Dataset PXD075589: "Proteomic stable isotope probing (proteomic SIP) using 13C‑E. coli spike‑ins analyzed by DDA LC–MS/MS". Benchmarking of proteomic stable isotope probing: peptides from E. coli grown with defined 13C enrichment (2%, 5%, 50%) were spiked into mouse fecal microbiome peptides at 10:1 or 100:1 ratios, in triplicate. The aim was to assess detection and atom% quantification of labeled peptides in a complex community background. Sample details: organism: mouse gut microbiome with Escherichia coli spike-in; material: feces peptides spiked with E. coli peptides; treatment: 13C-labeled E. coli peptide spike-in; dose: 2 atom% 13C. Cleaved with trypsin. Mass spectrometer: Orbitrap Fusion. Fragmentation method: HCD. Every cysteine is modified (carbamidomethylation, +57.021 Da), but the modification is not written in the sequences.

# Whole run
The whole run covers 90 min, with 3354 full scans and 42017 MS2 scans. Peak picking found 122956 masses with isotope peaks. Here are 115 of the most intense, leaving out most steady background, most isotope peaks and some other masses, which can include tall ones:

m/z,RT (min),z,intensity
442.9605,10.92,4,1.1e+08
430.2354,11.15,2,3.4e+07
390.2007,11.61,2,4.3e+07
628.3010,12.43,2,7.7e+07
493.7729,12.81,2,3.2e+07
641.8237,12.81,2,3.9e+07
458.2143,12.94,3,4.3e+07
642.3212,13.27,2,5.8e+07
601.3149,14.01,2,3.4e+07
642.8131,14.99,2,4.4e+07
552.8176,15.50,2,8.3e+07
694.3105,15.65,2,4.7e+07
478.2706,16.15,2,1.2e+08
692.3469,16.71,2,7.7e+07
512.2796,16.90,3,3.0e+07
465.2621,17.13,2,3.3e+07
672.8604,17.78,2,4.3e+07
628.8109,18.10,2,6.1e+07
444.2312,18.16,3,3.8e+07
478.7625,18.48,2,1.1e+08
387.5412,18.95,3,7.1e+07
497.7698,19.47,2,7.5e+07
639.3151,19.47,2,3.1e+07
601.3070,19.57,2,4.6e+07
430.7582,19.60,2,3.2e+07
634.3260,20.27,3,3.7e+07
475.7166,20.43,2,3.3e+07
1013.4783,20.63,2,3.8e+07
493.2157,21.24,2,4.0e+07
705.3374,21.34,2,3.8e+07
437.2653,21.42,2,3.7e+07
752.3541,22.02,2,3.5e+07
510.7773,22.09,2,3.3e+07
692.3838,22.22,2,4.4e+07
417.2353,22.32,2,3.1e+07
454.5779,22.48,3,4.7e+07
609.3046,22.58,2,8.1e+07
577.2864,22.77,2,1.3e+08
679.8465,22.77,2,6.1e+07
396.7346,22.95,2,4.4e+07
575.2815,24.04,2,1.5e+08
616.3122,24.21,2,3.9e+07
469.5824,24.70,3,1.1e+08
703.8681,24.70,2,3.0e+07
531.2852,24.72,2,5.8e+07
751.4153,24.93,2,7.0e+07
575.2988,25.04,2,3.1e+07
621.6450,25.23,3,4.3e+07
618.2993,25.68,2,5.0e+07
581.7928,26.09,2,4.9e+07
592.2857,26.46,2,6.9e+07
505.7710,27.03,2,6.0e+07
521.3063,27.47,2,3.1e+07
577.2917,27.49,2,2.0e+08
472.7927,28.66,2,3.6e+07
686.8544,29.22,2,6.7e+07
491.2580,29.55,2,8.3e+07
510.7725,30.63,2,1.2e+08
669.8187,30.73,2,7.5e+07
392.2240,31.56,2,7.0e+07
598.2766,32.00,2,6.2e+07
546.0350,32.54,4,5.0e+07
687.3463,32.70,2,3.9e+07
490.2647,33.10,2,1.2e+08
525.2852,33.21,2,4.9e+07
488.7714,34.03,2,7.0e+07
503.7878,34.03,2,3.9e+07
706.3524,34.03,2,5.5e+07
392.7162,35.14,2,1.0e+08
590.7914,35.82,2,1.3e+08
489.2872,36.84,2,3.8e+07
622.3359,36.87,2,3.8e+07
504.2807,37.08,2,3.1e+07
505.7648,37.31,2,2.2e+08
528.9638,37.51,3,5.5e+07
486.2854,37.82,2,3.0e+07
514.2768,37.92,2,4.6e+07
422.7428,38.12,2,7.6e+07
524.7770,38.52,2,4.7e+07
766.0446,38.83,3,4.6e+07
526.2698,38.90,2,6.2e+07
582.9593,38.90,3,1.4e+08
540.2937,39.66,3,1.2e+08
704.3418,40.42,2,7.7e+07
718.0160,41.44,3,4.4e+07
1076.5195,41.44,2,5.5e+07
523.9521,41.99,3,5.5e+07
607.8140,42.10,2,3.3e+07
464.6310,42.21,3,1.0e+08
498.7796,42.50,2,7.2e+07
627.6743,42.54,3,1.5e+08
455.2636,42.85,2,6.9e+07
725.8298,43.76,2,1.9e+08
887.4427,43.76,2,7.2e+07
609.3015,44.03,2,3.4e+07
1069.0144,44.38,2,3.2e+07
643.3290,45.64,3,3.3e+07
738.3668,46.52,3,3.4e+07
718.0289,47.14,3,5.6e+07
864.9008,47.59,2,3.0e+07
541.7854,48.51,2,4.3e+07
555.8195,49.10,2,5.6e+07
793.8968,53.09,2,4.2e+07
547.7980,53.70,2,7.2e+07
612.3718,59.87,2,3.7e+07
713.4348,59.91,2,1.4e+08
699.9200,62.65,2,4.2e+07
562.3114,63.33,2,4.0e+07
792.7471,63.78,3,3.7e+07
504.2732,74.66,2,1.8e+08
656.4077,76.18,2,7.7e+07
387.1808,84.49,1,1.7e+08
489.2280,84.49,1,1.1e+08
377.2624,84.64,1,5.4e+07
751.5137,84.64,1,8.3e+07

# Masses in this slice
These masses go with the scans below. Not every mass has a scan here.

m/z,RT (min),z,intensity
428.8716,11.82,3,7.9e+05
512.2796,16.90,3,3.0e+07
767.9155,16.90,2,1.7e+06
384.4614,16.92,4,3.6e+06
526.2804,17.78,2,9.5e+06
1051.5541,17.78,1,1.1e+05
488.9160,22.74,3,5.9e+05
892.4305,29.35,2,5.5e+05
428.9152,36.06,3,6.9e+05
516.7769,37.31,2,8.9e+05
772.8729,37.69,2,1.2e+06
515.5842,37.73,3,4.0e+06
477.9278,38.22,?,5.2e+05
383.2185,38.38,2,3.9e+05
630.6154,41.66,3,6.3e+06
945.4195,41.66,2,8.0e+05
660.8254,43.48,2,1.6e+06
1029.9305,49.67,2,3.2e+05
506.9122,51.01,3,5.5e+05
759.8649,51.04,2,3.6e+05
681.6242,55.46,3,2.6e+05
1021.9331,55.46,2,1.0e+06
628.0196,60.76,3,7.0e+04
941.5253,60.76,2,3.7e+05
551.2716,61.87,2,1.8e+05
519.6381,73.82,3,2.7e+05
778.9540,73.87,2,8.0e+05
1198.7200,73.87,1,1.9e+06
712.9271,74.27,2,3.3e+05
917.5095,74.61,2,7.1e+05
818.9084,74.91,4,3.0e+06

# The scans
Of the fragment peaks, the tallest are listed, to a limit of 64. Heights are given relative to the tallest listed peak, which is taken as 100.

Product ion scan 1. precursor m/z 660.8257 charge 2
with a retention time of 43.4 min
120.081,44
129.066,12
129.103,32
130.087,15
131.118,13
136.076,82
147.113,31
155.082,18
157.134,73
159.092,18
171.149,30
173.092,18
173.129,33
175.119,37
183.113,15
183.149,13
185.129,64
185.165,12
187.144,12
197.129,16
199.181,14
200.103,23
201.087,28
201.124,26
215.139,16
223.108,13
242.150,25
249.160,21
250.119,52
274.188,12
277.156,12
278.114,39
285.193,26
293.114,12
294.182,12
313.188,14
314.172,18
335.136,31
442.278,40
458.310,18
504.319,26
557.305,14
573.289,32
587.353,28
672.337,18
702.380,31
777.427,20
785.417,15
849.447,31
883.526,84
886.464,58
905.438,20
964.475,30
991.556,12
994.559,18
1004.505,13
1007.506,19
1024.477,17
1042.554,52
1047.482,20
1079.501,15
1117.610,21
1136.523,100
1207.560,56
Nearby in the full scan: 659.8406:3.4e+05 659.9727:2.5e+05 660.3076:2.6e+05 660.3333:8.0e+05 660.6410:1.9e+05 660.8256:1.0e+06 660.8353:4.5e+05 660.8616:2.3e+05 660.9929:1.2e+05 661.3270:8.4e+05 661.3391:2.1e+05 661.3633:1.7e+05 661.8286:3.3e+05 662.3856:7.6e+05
First choice: IAGDDFDEAIVR [0.99]
Interpreted peaks: {"1136.52": "y10", "157.13": "a2", "185.13": "b2", "1207.56": "y11", "120.08": "immonium F", "175.12": "y1", "849.45": "y7", "702.38": "y6", "964.48": "y8", "587.35": "y5", "242.15": "b3", "314.17": "internal EAI", "458.31": "y4", "1079.50": "y9", "274.19": "y2"}

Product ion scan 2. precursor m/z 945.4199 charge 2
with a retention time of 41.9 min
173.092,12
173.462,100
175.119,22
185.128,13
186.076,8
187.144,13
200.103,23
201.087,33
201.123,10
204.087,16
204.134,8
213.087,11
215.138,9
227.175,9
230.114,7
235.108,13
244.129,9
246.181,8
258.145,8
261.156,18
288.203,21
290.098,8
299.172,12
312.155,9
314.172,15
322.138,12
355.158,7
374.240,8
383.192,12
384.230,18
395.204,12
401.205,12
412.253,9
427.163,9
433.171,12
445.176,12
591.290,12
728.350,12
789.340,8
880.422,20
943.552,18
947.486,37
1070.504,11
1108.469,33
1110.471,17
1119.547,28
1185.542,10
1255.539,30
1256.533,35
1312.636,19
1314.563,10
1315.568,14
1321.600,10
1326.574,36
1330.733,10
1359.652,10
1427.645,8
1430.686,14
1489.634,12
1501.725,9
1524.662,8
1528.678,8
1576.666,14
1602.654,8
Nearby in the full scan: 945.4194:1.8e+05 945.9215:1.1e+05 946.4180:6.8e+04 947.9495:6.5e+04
First choice: AELSYAFYGCHCGLGGK [0.99]
Interpreted peaks: {"1326.57": "y12", "1256.53": "y11 isotope", "1108.47": "y10", "201.09": "b2", "1255.54": "y11", "261.16": "y3", "314.17": "b3", "1576.67": "y14", "173.09": "a2", "322.14": "internal SYA", "728.35": "y7", "1489.63": "y13", "383.19": "b4-18", "591.29": "y6", "401.21": "b4", "244.13": "y3-17", "204.13": "y2", "374.24": "y4"}

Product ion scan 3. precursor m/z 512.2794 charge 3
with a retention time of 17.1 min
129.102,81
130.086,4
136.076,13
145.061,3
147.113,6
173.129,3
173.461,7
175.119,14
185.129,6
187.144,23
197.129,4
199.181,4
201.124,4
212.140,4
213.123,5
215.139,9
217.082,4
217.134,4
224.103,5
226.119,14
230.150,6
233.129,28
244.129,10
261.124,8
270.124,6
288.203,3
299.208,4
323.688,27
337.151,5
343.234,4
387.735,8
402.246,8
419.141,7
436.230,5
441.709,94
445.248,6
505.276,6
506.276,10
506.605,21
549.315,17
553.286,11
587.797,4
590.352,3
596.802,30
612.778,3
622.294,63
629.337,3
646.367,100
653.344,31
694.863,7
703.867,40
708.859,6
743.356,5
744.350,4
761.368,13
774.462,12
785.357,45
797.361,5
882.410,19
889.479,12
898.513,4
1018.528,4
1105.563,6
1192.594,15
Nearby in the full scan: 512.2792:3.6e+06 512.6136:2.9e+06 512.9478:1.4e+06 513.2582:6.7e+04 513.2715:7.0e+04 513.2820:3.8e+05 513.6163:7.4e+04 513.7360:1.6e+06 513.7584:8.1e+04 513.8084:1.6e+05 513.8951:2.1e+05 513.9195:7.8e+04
First choice: KTISSEDKPFNLR [0.99]
Interpreted peaks: {"646.37": "y5", "703.87": "y12^2+", "653.34": "y11^2+", "596.80": "y10^2+", "323.69": "y5^2+", "187.14": "internal TI-28", "506.61": "parent-17^3+", "549.32": "y4", "1192.59": "y10", "175.12": "y1", "761.37": "b7", "774.46": "y6", "553.29": "y9^2+", "244.13": "internal DK", "506.28": "parent-18^3+", "215.14": "internal TI", "387.74": "y6^2+", "402.25": "y3", "694.86": "y12-18^2+", "419.14": "internal SSED", "445.25": "y7^2+", "1105.56": "y9", "230.15": "b2", "436.23": "b8-18^2+", "213.12": "b2-17", "743.36": "b7-18", "197.13": "internal TI-18", "587.80": "y10-18^2+", "1018.53": "y8", "201.12": "internal IS", "343.23": "b3", "217.08": "internal SE", "212.14": "b2-18", "629.34": "y5-17", "173.13": "internal IS-28", "288.20": "y2"}

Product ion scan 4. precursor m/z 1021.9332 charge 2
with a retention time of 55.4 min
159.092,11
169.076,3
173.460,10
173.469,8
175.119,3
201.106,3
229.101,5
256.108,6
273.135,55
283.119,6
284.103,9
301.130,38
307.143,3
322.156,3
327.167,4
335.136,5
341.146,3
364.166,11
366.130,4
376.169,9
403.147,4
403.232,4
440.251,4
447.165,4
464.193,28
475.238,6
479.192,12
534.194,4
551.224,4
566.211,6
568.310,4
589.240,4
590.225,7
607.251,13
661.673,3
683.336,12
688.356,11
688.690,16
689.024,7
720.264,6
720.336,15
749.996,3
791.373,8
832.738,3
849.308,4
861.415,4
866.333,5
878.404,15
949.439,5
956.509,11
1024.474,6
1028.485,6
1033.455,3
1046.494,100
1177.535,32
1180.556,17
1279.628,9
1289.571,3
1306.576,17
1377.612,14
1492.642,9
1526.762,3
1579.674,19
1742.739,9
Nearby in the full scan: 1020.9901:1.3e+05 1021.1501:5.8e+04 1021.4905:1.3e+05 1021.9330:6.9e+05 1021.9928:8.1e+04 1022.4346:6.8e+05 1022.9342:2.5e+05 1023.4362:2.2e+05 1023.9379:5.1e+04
First choice: NWYSDAEMPASALQDGCK [0.99]
Interpreted peaks: {"1046.49": "y10", "273.14": "a2", "301.13": "b2", "1177.54": "y11", "464.19": "b3", "1579.67": "y15", "1306.58": "y12", "878.40": "y8", "720.34": "y6", "1377.61": "y13", "607.25": "y5", "479.19": "y4", "159.09": "immonium W", "364.17": "y3", "284.10": "b2-17", "1742.74": "y16", "1492.64": "y14", "791.37": "y7", "590.23": "y5-17", "1028.49": "y10-18", "283.12": "b2-18", "720.26": "b6-17", "866.33": "b7", "949.44": "y9", "229.10": "internal MP", "403.15": "internal SDAE", "534.19": "b4-17", "440.25": "internal PASAL", "849.31": "b7-17", "568.31": "internal PASALQ", "327.17": "internal PASA", "551.22": "b4", "447.17": "b3-17", "589.24": "y5-18", "366.13": "internal YSD", "201.11": "internal MP-28", "307.14": "y2"}

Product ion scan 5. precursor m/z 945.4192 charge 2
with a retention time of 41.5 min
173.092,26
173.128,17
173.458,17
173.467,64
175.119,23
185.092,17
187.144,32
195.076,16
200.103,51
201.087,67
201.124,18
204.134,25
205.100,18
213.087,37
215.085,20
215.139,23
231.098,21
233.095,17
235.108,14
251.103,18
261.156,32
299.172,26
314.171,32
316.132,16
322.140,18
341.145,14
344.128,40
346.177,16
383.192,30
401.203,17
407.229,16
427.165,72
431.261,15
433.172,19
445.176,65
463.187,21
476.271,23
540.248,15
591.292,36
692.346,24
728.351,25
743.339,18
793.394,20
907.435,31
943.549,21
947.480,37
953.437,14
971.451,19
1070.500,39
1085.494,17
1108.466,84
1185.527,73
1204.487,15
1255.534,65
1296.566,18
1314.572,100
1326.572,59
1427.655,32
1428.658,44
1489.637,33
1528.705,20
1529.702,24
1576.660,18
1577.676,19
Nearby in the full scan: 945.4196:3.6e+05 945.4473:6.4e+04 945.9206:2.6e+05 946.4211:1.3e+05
The same precursor as scan 2 and at about the same time. The peaks in common include that scan's y3, y6, y7, y10, y11, y12, y13 and y14.
First choice: AELSYAFYGCHCGLGGK [0.99]
Interpreted peaks: {"1108.47": "y10", "201.09": "b2", "1255.53": "y11", "1326.57": "y12", "591.29": "y6", "1489.64": "y13", "314.17": "b3", "261.16": "y3", "383.19": "b4-18", "173.09": "a2", "728.35": "y7", "204.13": "y2", "1577.68": "y14 isotope", "1576.66": "y14", "322.14": "internal SYA", "401.20": "b4", "431.26": "y5"}

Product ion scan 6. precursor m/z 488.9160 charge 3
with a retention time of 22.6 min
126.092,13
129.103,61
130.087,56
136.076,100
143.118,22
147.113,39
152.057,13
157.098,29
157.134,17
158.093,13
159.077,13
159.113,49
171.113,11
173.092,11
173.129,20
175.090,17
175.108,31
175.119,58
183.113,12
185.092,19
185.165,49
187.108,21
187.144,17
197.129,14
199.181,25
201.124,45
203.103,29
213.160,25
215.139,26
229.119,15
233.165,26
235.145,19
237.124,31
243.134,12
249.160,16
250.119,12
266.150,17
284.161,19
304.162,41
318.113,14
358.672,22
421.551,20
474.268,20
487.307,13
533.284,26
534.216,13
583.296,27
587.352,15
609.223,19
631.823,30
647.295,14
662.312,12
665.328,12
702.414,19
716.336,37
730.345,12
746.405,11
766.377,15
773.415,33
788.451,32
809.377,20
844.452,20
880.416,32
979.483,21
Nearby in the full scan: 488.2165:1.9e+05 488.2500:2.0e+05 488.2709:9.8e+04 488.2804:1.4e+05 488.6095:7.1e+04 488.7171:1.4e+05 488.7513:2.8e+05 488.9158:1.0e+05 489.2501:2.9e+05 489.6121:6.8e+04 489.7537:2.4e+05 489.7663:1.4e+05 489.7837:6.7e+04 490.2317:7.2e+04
First choice: TTPSVVAFKDDER [0.99]
Interpreted peaks: {"175.12": "y1", "304.16": "y2", "880.42": "y7", "175.11": "a2", "631.82": "y11^2+", "203.10": "b2", "583.30": "y10^2+", "979.48": "y8", "421.55": "y11^3+", "809.38": "y6", "284.16": "internal PSV", "185.09": "b2-18", "266.15": "internal PSV-18", "158.09": "y1-17", "534.22": "y4", "662.31": "y5"}

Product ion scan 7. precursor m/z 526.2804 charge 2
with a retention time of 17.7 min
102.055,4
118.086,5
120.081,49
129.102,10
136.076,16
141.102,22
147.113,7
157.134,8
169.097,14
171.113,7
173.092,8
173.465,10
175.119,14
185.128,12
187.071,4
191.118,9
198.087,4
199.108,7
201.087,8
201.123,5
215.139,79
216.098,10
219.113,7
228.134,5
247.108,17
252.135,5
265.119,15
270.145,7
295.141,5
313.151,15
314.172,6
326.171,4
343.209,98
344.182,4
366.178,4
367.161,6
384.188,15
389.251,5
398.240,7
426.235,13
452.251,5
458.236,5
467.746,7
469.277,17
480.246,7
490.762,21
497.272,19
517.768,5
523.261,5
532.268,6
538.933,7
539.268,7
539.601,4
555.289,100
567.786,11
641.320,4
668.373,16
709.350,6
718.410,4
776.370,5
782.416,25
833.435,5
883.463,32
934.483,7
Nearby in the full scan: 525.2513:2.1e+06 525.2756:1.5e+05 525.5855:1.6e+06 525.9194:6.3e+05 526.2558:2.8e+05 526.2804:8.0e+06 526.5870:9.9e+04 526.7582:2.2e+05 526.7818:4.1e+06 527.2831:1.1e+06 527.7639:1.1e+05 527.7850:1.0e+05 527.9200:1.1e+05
First choice: APTNLPDPAR [0.99]
Interpreted peaks: {"555.29": "y5", "343.21": "y3", "883.46": "y8", "782.42": "y7", "141.10": "a2", "490.76": "y9^2+", "497.27": "b5", "469.28": "a5", "668.37": "y6", "384.19": "b4", "313.15": "internal PTN", "169.10": "b2", "175.12": "y1", "426.24": "internal PTNL", "216.10": "internal TN", "171.11": "internal PT-28", "270.15": "b3", "480.25": "b5-17", "199.11": "internal PT", "709.35": "b7", "367.16": "b4-17", "295.14": "internal PTN-18", "458.24": "y4", "517.77": "parent-17^2+", "252.14": "b3-18", "228.13": "internal NL", "326.17": "internal LPD", "198.09": "internal TN-18", "366.18": "b4-18"}

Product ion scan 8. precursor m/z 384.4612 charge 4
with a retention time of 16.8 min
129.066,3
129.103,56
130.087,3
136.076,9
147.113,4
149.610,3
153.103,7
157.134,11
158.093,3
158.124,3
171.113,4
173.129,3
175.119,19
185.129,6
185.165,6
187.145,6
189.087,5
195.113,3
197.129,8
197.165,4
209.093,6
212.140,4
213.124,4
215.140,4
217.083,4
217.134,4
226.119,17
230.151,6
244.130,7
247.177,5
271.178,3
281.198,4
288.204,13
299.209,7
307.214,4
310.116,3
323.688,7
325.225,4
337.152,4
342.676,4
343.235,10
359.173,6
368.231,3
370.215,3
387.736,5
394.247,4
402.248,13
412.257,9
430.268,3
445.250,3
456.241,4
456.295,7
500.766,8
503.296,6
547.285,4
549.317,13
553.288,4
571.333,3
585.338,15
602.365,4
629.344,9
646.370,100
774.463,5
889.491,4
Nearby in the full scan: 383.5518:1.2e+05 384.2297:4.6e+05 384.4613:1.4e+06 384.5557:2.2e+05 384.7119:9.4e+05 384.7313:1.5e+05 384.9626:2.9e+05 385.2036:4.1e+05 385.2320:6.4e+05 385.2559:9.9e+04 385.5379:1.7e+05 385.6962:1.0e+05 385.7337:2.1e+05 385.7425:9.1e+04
The same neutral mass as scan 3, at another charge and at about the same time. Recurring here: that scan's y3, y4, y5, y5^2+, y6, y6^2+, y7^2+ and y9^2+.
First choice: KTISSEDKPFNLR [0.99]
Interpreted peaks: {"646.37": "y5", "175.12": "y1", "402.25": "y3", "549.32": "y4", "288.20": "y2", "343.24": "b3", "629.34": "y5-17", "412.26": "b4-18", "500.77": "y8-18^2+", "197.13": "internal TI-18", "323.69": "y5^2+", "244.13": "internal DK", "187.15": "internal TI-28", "230.15": "b2", "359.17": "internal PFN", "387.74": "y6^2+", "189.09": "internal SE-28", "774.46": "y6", "553.29": "y9^2+", "213.12": "b2-17", "217.08": "internal SE", "325.23": "b3-18", "889.49": "y7", "215.14": "internal TI", "212.14": "b2-18", "158.09": "y1-17", "445.25": "y7^2+", "271.18": "y2-17", "430.27": "b4"}

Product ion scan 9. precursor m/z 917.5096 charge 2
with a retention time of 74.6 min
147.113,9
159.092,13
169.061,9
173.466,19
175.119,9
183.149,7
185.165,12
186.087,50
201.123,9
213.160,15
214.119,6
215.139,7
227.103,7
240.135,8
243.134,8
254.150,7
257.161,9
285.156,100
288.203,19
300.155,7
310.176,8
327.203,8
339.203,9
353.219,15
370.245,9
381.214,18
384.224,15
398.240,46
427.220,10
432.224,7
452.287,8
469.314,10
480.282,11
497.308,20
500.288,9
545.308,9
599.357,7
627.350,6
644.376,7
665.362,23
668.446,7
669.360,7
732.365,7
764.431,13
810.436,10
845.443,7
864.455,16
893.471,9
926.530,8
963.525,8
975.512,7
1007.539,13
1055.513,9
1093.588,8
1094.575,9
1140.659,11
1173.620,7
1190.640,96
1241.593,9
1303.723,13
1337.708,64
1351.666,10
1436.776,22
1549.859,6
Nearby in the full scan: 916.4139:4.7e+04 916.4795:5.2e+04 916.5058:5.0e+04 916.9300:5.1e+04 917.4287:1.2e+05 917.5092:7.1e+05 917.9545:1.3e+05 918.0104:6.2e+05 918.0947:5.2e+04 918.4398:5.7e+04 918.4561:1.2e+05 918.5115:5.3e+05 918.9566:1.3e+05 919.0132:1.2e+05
First choice: ANVLVFPSLEVGNIAYK [0.99]
Interpreted peaks: {"285.16": "b3", "1190.64": "y11", "1337.71": "y12", "186.09": "b2", "398.24": "b4", "665.36": "y6", "1436.78": "y13", "497.31": "b5", "381.21": "y3", "213.16": "internal VL", "384.22": "internal VGNI", "764.43": "y7", "185.17": "internal VL-28", "480.28": "b5-17", "427.22": "internal PSLE", "469.31": "a5", "147.11": "y1", "893.47": "y8", "257.16": "a3", "201.12": "internal SL", "169.06": "b2-17", "370.25": "a4", "310.18": "y2", "243.13": "internal LE", "327.20": "internal NVL", "1093.59": "y10", "644.38": "b6", "1173.62": "y11-17", "215.14": "internal LE-28", "669.36": "y12^2+", "627.35": "b6-17", "1549.86": "y14", "214.12": "internal NV"}

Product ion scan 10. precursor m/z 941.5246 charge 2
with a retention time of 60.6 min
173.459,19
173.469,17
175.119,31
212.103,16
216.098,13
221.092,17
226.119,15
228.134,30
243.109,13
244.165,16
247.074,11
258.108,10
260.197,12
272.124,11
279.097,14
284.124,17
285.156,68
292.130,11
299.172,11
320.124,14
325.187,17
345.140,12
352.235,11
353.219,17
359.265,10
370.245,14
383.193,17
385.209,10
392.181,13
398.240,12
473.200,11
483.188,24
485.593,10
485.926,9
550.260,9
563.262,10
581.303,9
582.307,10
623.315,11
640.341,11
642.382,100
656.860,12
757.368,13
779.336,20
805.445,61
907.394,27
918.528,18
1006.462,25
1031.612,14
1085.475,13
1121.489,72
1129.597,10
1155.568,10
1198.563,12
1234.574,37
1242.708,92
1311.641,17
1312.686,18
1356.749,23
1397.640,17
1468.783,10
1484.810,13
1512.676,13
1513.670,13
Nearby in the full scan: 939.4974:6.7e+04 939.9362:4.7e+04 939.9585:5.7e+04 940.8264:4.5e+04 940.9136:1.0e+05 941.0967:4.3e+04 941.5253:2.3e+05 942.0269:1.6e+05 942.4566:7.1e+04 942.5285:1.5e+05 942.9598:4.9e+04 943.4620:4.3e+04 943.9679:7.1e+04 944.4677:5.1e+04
First choice: LNGIQNPNLIYPGEVLK [0.99]
Interpreted peaks: {"642.38": "y6", "1242.71": "y11", "285.16": "b3", "805.45": "y7", "228.13": "b2", "1356.75": "y12", "918.53": "y8", "284.12": "internal PGE", "325.19": "internal PNL", "383.19": "internal PGEV", "1031.61": "y9", "370.25": "a4", "1484.81": "y13", "260.20": "y2", "398.24": "b4", "623.32": "b6-17", "299.17": "internal GIQ", "640.34": "b6", "359.27": "y3"}

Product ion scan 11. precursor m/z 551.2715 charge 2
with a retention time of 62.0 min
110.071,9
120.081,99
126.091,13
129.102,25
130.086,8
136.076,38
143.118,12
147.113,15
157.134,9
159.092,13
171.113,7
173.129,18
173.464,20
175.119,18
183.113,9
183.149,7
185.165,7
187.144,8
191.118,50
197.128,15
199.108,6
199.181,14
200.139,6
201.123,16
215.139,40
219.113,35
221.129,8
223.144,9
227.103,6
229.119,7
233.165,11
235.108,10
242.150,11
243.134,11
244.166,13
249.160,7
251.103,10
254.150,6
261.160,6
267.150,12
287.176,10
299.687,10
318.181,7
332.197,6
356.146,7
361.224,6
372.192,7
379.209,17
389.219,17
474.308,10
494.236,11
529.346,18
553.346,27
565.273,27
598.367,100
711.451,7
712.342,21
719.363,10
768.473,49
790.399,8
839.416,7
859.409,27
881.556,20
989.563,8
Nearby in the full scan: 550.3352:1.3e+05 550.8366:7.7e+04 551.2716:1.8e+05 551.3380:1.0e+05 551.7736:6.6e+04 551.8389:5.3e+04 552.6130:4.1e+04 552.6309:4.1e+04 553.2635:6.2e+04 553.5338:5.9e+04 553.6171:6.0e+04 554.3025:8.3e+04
First choice: EIFFADFGR [0.99]
Interpreted peaks: {"120.08": "immonium F", "215.14": "a2", "859.41": "y7", "565.27": "y5", "712.34": "y6", "175.12": "y1", "379.21": "y3", "494.24": "y4", "243.13": "b2", "372.19": "b3-18"}
Probable co-eluting peptide: AFLGLPVGGIR (2+, m/z 550.33): b2 219.11, b3 332.20, b4 389.22, y6 598.37, y7 711.45, y8 768.47, y9 881.56

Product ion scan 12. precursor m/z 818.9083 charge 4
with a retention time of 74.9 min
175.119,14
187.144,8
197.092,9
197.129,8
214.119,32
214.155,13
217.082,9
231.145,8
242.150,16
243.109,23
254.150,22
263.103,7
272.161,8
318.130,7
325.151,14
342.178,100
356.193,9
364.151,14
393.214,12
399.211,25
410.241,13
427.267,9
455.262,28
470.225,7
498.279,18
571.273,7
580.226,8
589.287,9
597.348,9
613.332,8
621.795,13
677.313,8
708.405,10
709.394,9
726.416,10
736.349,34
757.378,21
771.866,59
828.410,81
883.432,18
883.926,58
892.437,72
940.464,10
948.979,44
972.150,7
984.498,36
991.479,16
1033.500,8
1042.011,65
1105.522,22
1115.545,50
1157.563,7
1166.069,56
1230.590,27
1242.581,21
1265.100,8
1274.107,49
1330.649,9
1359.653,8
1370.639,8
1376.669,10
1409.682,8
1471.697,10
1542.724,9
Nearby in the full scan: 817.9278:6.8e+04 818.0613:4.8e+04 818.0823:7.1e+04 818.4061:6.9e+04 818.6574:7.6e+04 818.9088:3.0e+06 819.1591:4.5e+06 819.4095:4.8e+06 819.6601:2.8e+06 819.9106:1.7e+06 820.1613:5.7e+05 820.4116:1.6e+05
First choice: VNQIGTLSETFDAIQLATQHNYACVVSHR [0.99]
Interpreted peaks: {"342.18": "b3", "828.41": "y7", "892.44": "y15^2+", "1042.01": "y18^2+", "771.87": "y13^2+", "883.93": "y15-17^2+", "1166.07": "y20^2+", "1115.55": "y19^2+", "1274.11": "y22^2+", "948.98": "y16^2+", "984.50": "y17^2+", "736.35": "y12^2+", "214.12": "b2", "455.26": "b4", "1230.59": "y21^2+", "399.21": "y3", "243.11": "internal NQ", "1105.52": "y9", "254.15": "internal IGT-18", "1242.58": "y10", "757.38": "y6", "883.43": "y15-18^2+", "498.28": "y4", "242.15": "internal QI", "991.48": "y8", "325.15": "b3-17", "175.12": "y1", "364.15": "internal TFD", "214.16": "internal QI-28", "621.80": "y10^2+", "1376.67": "b13", "726.42": "b7", "940.46": "y16-17^2+", "1471.70": "y12", "708.41": "b7-18", "597.35": "y5", "197.09": "b2-17", "217.08": "internal SE", "1330.65": "y23^2+", "356.19": "internal NQI", "709.39": "b7-17", "427.27": "a4", "1542.72": "y13", "1033.50": "b28^3+", "1265.10": "y22-18^2+", "1359.65": "b13-17", "1370.64": "y11", "613.33": "b6", "677.31": "y11-17^2+", "1409.68": "y25^2+", "272.16": "internal IGT", "1157.56": "y20-17^2+", "263.10": "internal FD", "318.13": "internal SET"}

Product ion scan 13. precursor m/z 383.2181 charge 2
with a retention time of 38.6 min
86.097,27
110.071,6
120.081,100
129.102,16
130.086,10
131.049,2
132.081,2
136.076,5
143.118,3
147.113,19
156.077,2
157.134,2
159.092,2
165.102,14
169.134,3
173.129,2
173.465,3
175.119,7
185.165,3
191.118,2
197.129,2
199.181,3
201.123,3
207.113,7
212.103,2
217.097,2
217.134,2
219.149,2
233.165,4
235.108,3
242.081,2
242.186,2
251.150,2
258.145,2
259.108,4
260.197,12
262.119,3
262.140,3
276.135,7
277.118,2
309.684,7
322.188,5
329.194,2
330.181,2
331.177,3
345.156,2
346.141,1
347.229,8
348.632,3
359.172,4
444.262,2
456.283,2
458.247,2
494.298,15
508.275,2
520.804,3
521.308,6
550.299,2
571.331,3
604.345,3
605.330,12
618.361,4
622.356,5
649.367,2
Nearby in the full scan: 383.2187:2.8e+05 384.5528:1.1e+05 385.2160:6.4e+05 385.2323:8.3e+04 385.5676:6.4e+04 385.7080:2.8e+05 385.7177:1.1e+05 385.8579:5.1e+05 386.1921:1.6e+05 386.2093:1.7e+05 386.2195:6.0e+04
First choice: FPGGFLK [0.98]
Interpreted peaks: {"120.08": "immonium F", "86.10": "immonium L/I", "147.11": "y1", "129.10": "y1-18", "260.20": "y2", "130.09": "y1-17", "309.68": "y6^2+", "521.31": "y5", "618.36": "y6", "359.17": "b4", "331.18": "a4", "262.12": "internal GGF", "212.10": "internal PGG", "242.19": "y2-18", "217.13": "a2"}

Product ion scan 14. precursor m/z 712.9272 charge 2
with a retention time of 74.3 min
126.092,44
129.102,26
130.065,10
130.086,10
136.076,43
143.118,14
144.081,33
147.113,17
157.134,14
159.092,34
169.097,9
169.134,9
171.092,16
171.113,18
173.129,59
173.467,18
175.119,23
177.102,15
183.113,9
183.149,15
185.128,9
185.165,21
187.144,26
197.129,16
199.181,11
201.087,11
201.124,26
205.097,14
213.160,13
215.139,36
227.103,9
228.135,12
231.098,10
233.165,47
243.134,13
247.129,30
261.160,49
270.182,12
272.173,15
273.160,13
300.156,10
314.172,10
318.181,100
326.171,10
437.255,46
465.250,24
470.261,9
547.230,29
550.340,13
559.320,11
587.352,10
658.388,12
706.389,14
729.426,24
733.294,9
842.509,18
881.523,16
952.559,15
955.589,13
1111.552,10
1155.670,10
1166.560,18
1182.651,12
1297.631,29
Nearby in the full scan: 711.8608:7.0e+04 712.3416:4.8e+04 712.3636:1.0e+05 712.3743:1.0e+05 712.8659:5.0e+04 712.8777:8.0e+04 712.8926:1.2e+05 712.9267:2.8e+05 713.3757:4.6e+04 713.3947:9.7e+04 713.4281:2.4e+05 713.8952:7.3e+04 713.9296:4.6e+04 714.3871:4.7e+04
First choice: IGVAELVAAGLINGK [0.99]
Interpreted peaks: {"318.18": "y3", "129.10": "y1-18", "171.11": "b2", "842.51": "y9", "147.11": "y1", "143.12": "a2", "955.59": "y10", "270.18": "b3", "1155.67": "y12", "130.09": "y1-17", "470.26": "b5"}

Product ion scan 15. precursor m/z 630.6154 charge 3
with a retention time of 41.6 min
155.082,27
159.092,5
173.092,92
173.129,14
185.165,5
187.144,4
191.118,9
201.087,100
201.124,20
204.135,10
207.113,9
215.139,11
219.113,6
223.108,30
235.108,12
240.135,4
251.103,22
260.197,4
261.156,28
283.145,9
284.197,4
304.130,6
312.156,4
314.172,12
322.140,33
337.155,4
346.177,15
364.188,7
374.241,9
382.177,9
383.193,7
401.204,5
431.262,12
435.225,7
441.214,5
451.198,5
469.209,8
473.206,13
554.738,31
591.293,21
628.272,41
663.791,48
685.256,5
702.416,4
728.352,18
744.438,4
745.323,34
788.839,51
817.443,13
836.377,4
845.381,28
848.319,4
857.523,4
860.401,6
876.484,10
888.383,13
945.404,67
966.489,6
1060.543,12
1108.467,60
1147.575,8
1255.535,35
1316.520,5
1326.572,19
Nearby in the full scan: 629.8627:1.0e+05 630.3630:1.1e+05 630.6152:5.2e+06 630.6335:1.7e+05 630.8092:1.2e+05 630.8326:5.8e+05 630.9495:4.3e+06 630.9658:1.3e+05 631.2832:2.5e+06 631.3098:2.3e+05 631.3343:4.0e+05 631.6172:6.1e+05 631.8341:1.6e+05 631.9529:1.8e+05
Same neutral mass as scan 5, in a different charge state and at about the same time. Shared peaks include scan 5's y2, y3, y5, y6, y7, y10, y11 and y12.
First choice: AELSYAFYGCHCGLGGK [0.99]
Interpreted peaks: {"201.09": "b2", "173.09": "a2", "945.40": "y9", "1108.47": "y10", "788.84": "y14^2+", "663.79": "y12^2+", "628.27": "y11^2+", "1255.54": "y11", "745.32": "y13^2+", "322.14": "internal SYA", "554.74": "y10^2+", "223.11": "internal SY-28", "261.16": "y3", "845.38": "y15^2+", "251.10": "internal SY", "591.29": "y6", "201.12": "internal LS", "1326.57": "y12", "728.35": "y7", "346.18": "internal LSY-18", "173.13": "internal LS-28", "473.21": "y9^2+", "888.38": "y8", "235.11": "internal YA", "431.26": "y5", "314.17": "b3", "204.14": "y2", "191.12": "internal AF-28", "207.11": "internal YA-28", "374.24": "y4", "382.18": "internal YAF", "469.21": "internal SYAF", "435.23": "internal LSYA", "364.19": "internal LSY", "383.19": "b4-18", "219.11": "internal AF", "304.13": "internal SYA-18", "401.20": "b4", "836.38": "y15-18^2+"}

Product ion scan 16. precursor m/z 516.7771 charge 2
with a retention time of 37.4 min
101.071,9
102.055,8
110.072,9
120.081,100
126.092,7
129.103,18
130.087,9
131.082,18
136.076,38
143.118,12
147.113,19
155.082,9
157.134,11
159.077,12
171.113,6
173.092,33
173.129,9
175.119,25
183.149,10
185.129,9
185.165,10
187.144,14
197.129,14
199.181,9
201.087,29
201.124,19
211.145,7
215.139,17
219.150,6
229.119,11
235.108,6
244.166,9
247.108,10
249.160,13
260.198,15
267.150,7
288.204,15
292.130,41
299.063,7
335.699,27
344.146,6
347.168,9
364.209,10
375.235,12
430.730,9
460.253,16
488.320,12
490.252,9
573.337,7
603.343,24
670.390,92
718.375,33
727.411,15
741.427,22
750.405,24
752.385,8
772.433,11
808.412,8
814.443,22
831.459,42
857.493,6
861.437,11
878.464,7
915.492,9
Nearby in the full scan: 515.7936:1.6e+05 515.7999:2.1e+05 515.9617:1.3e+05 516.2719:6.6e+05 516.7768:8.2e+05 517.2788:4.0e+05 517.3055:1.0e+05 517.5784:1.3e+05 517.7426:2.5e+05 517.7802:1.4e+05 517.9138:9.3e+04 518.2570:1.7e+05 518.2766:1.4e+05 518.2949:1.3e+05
First choice: SGFAPTPSLR [0.99]
Interpreted peaks: {"120.08": "immonium F", "670.39": "y6", "292.13": "b3", "335.70": "y6^2+", "175.12": "y1", "741.43": "y7", "288.20": "y2", "375.24": "y3", "573.34": "y5"}

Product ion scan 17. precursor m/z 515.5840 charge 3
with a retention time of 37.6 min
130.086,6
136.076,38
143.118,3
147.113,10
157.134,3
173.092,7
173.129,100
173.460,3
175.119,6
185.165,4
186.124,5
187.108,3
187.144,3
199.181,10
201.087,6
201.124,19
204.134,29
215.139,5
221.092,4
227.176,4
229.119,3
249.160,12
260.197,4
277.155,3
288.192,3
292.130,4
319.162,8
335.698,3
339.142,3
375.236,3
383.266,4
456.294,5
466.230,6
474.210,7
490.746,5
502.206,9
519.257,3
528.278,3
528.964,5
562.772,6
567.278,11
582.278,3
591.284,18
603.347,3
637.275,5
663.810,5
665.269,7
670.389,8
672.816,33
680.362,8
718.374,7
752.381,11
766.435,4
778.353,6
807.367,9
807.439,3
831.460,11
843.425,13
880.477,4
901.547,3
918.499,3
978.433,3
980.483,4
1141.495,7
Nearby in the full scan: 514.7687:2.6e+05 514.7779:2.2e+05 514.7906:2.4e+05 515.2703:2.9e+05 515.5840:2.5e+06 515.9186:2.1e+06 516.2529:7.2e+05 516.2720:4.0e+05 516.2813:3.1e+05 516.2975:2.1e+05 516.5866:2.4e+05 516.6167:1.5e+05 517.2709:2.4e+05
First choice: SIYGSGHYITFDGK [0.99]
Interpreted peaks: {"173.13": "a2", "136.08": "immonium Y", "672.82": "y12^2+", "204.13": "y2", "201.12": "b2", "591.28": "y11^2+", "843.43": "y7", "249.16": "internal IY-28", "567.28": "y5", "147.11": "y1", "680.36": "y6", "319.16": "y3", "466.23": "y4", "562.77": "y10^2+", "130.09": "y1-17", "215.14": "internal IT", "490.75": "y8^2+", "186.12": "y2-18", "663.81": "y12-18^2+", "980.48": "y8", "221.09": "internal YG", "187.14": "internal IT-28", "277.16": "internal IY", "519.26": "y9^2+", "339.14": "internal GSGH", "187.11": "y2-17", "582.28": "y11-18^2+"}

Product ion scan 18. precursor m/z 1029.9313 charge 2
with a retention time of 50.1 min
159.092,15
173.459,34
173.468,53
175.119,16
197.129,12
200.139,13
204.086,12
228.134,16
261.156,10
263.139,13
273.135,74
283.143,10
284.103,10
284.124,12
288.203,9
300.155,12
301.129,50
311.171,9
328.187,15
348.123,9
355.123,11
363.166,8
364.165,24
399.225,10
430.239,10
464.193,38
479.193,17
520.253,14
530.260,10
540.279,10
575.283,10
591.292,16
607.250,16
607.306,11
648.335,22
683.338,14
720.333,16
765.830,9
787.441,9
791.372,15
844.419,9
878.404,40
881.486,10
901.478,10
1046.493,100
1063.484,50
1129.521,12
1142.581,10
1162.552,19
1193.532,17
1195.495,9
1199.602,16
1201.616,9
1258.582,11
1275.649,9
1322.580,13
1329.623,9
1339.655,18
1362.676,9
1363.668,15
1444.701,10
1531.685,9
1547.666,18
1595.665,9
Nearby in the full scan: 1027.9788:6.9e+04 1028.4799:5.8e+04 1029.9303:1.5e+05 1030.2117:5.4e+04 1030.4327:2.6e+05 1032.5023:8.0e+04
Against scan 4, this peptide measures about 16.00 Da heavier. The peaks in common include that scan's b3, y3, y4, y5, y6, y7, y8 and y10. Moved by the same mass: scan 4's y11 to 1193.53, y12 to 1322.58, y15 to 1595.67.
First choice: NWYSDAEM(+15.99)PASALQDGCK [0.99]
Interpreted peaks: {"1046.49": "y10", "273.14": "a2", "301.13": "b2", "878.40": "y8", "464.19": "b3", "364.17": "y3", "1193.53": "y11", "479.19": "y4", "607.25": "y5", "720.33": "y6", "791.37": "y7", "159.09": "immonium W", "1322.58": "y12", "1258.58": "y12-64", "284.10": "b2-17", "348.12": "internal AEM(+15.99)", "1595.67": "y15"}

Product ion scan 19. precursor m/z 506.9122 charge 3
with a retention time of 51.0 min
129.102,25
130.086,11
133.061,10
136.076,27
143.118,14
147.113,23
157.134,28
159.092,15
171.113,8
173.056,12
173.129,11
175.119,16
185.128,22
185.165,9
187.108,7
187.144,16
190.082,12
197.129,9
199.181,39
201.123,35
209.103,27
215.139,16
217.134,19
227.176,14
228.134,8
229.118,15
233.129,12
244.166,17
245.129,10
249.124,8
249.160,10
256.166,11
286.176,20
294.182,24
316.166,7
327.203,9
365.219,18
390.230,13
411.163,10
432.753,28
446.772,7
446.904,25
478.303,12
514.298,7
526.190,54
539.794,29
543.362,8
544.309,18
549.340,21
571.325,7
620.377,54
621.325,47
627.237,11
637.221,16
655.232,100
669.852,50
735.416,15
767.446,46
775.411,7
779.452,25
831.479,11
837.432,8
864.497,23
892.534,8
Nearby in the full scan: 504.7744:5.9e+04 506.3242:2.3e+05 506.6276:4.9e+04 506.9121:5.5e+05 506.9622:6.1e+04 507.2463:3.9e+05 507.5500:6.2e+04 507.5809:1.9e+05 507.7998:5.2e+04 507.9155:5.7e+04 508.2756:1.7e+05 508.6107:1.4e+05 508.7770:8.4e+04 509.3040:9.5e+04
First choice: HASDDEPFAALAFK [0.99]
Interpreted peaks: {"655.23": "b6", "526.19": "b5", "620.38": "y6", "767.45": "y7", "432.75": "y8^2+", "209.10": "b2", "129.10": "y1-18", "294.18": "y2", "864.50": "y8", "147.11": "y1", "549.34": "y5", "365.22": "y3", "637.22": "b6-18", "478.30": "y4", "130.09": "y1-17", "256.17": "internal AAL", "627.24": "a6", "411.16": "b4", "327.20": "internal AALA", "571.33": "internal PFAALA", "316.17": "internal PFA"}

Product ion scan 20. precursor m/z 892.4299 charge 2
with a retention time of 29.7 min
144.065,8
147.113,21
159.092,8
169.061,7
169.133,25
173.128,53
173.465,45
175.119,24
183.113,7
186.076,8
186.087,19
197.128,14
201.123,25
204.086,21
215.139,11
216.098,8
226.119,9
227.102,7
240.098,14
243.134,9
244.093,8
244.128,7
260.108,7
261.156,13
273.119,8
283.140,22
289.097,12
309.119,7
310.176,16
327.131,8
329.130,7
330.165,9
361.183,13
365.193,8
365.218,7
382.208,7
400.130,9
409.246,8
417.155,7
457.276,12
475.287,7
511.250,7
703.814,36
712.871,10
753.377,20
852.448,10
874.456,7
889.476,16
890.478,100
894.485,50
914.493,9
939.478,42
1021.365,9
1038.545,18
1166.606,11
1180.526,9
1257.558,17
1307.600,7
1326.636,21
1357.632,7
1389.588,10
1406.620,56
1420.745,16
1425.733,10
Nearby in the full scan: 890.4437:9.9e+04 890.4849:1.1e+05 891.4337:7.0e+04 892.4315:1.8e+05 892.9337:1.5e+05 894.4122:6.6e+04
First choice: TVEQCQVSVNETVYK [0.99]
Interpreted peaks: {"173.13": "a2", "939.48": "y8", "201.12": "b2", "147.11": "y1", "1326.64": "y11", "753.38": "y6", "1038.55": "y9", "310.18": "y2", "1166.61": "y10", "852.45": "y7", "330.17": "b3", "409.25": "y3", "183.11": "b2-18", "417.16": "internal QCQ"}

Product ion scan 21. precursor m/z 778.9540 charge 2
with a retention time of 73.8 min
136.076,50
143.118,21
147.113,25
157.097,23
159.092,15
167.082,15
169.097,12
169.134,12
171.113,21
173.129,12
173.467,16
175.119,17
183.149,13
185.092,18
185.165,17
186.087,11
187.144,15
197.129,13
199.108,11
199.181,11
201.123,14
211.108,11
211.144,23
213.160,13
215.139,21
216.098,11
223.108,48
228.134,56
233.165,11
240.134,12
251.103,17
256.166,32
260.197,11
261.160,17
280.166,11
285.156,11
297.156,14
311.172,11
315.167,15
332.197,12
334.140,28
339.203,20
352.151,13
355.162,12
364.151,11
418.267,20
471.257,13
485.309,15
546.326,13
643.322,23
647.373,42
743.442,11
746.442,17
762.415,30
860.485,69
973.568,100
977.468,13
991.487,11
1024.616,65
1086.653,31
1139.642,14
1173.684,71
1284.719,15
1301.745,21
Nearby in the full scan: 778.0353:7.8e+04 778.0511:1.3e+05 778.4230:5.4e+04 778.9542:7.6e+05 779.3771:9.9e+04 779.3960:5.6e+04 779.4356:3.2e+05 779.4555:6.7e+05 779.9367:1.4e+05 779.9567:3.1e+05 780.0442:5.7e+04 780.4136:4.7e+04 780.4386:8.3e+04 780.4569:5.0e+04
First choice: KVENLLLSNQGTIK [0.99]
Interpreted peaks: {"973.57": "y9", "860.49": "y8", "1086.65": "y10", "147.11": "y1", "211.14": "b2-17", "418.27": "y4", "339.20": "b3-18", "315.17": "internal LSN", "297.16": "internal LSN-18", "1139.64": "b10", "471.26": "b4", "546.33": "y5", "260.20": "y2"}

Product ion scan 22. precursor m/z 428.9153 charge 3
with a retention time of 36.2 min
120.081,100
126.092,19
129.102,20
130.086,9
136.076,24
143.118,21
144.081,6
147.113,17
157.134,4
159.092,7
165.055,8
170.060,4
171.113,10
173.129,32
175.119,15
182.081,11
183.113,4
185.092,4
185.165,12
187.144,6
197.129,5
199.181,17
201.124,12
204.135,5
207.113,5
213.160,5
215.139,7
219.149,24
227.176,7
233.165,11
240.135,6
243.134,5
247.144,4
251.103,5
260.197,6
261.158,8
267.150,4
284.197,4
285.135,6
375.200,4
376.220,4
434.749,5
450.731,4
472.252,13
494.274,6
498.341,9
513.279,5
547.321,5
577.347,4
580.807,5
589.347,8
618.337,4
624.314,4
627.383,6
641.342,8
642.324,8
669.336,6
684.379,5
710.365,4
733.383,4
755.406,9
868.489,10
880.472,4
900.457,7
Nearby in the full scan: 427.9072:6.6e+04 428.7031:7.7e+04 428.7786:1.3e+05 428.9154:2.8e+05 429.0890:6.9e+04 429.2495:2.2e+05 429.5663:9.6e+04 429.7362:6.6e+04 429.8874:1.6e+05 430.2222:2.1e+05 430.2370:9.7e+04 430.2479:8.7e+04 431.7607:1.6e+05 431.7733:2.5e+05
First choice: FVAVLIEHTAGK [0.99]
Interpreted peaks: {"120.08": "immonium F", "219.15": "a2", "129.10": "y1-18", "147.11": "y1", "868.49": "y8", "130.09": "y1-17", "755.41": "y7", "642.32": "y6", "513.28": "y5", "434.75": "y8^2+", "204.14": "y2", "284.20": "internal AVL", "624.31": "y6-18", "247.14": "b2", "376.22": "y4"}

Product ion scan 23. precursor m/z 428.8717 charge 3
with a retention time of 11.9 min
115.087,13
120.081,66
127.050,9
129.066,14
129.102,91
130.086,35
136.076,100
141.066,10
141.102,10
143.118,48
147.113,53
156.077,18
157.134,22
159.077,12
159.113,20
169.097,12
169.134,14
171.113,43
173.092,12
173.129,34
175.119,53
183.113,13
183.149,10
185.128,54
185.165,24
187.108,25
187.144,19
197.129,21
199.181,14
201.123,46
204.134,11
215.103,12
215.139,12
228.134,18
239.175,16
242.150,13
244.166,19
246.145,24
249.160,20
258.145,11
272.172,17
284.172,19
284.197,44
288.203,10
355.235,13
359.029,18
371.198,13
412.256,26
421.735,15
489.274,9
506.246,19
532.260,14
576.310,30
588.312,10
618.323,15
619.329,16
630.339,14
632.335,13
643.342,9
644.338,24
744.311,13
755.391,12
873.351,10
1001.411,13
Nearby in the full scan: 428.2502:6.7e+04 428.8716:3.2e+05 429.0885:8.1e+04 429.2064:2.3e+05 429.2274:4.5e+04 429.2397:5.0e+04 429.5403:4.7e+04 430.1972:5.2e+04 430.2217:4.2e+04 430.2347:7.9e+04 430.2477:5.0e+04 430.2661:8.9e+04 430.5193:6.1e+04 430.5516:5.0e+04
First choice: LGLGAENCADHK [0.99]
Interpreted peaks: {"129.10": "y1-18", "147.11": "y1", "143.12": "a2", "284.20": "b3", "171.11": "b2", "130.09": "y1-17", "412.26": "b5", "284.17": "y2", "228.13": "internal GLG", "1001.41": "y9", "242.15": "internal LGA", "744.31": "y6", "873.35": "y7"}

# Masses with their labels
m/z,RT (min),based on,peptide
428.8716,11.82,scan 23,LGLGAENCADHK
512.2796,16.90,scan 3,KTISSEDKPFNLR
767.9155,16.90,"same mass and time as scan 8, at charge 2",KTISSEDKPFNLR
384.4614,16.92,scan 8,KTISSEDKPFNLR
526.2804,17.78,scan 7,APTNLPDPAR
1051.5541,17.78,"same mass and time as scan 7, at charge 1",APTNLPDPAR
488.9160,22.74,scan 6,TTPSVVAFKDDER
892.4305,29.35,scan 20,TVEQCQVSVNETVYK
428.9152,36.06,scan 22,FVAVLIEHTAGK
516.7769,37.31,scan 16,SGFAPTPSLR
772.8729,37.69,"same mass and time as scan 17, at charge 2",SIYGSGHYITFDGK
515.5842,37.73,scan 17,SIYGSGHYITFDGK
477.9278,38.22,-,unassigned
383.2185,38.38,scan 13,FPGGFLK
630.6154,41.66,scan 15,AELSYAFYGCHCGLGGK
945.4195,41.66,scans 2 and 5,AELSYAFYGCHCGLGGK
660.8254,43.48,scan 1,IAGDDFDEAIVR
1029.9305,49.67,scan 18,NWYSDAEM(+15.99)PASALQDGCK
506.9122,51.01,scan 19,HASDDEPFAALAFK
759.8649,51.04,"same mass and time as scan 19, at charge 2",HASDDEPFAALAFK
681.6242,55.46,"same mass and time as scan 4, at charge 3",NWYSDAEMPASALQDGCK
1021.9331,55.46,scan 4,NWYSDAEMPASALQDGCK
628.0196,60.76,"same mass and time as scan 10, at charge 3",LNGIQNPNLIYPGEVLK
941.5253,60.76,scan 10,LNGIQNPNLIYPGEVLK
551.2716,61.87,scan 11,EIFFADFGR
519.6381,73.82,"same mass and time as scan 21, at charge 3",KVENLLLSNQGTIK
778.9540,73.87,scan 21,KVENLLLSNQGTIK
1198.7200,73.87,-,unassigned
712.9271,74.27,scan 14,IGVAELVAAGLINGK
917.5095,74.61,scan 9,ANVLVFPSLEVGNIAYK
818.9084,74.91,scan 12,VNQIGTLSETFDAIQLATQHNYACVVSHR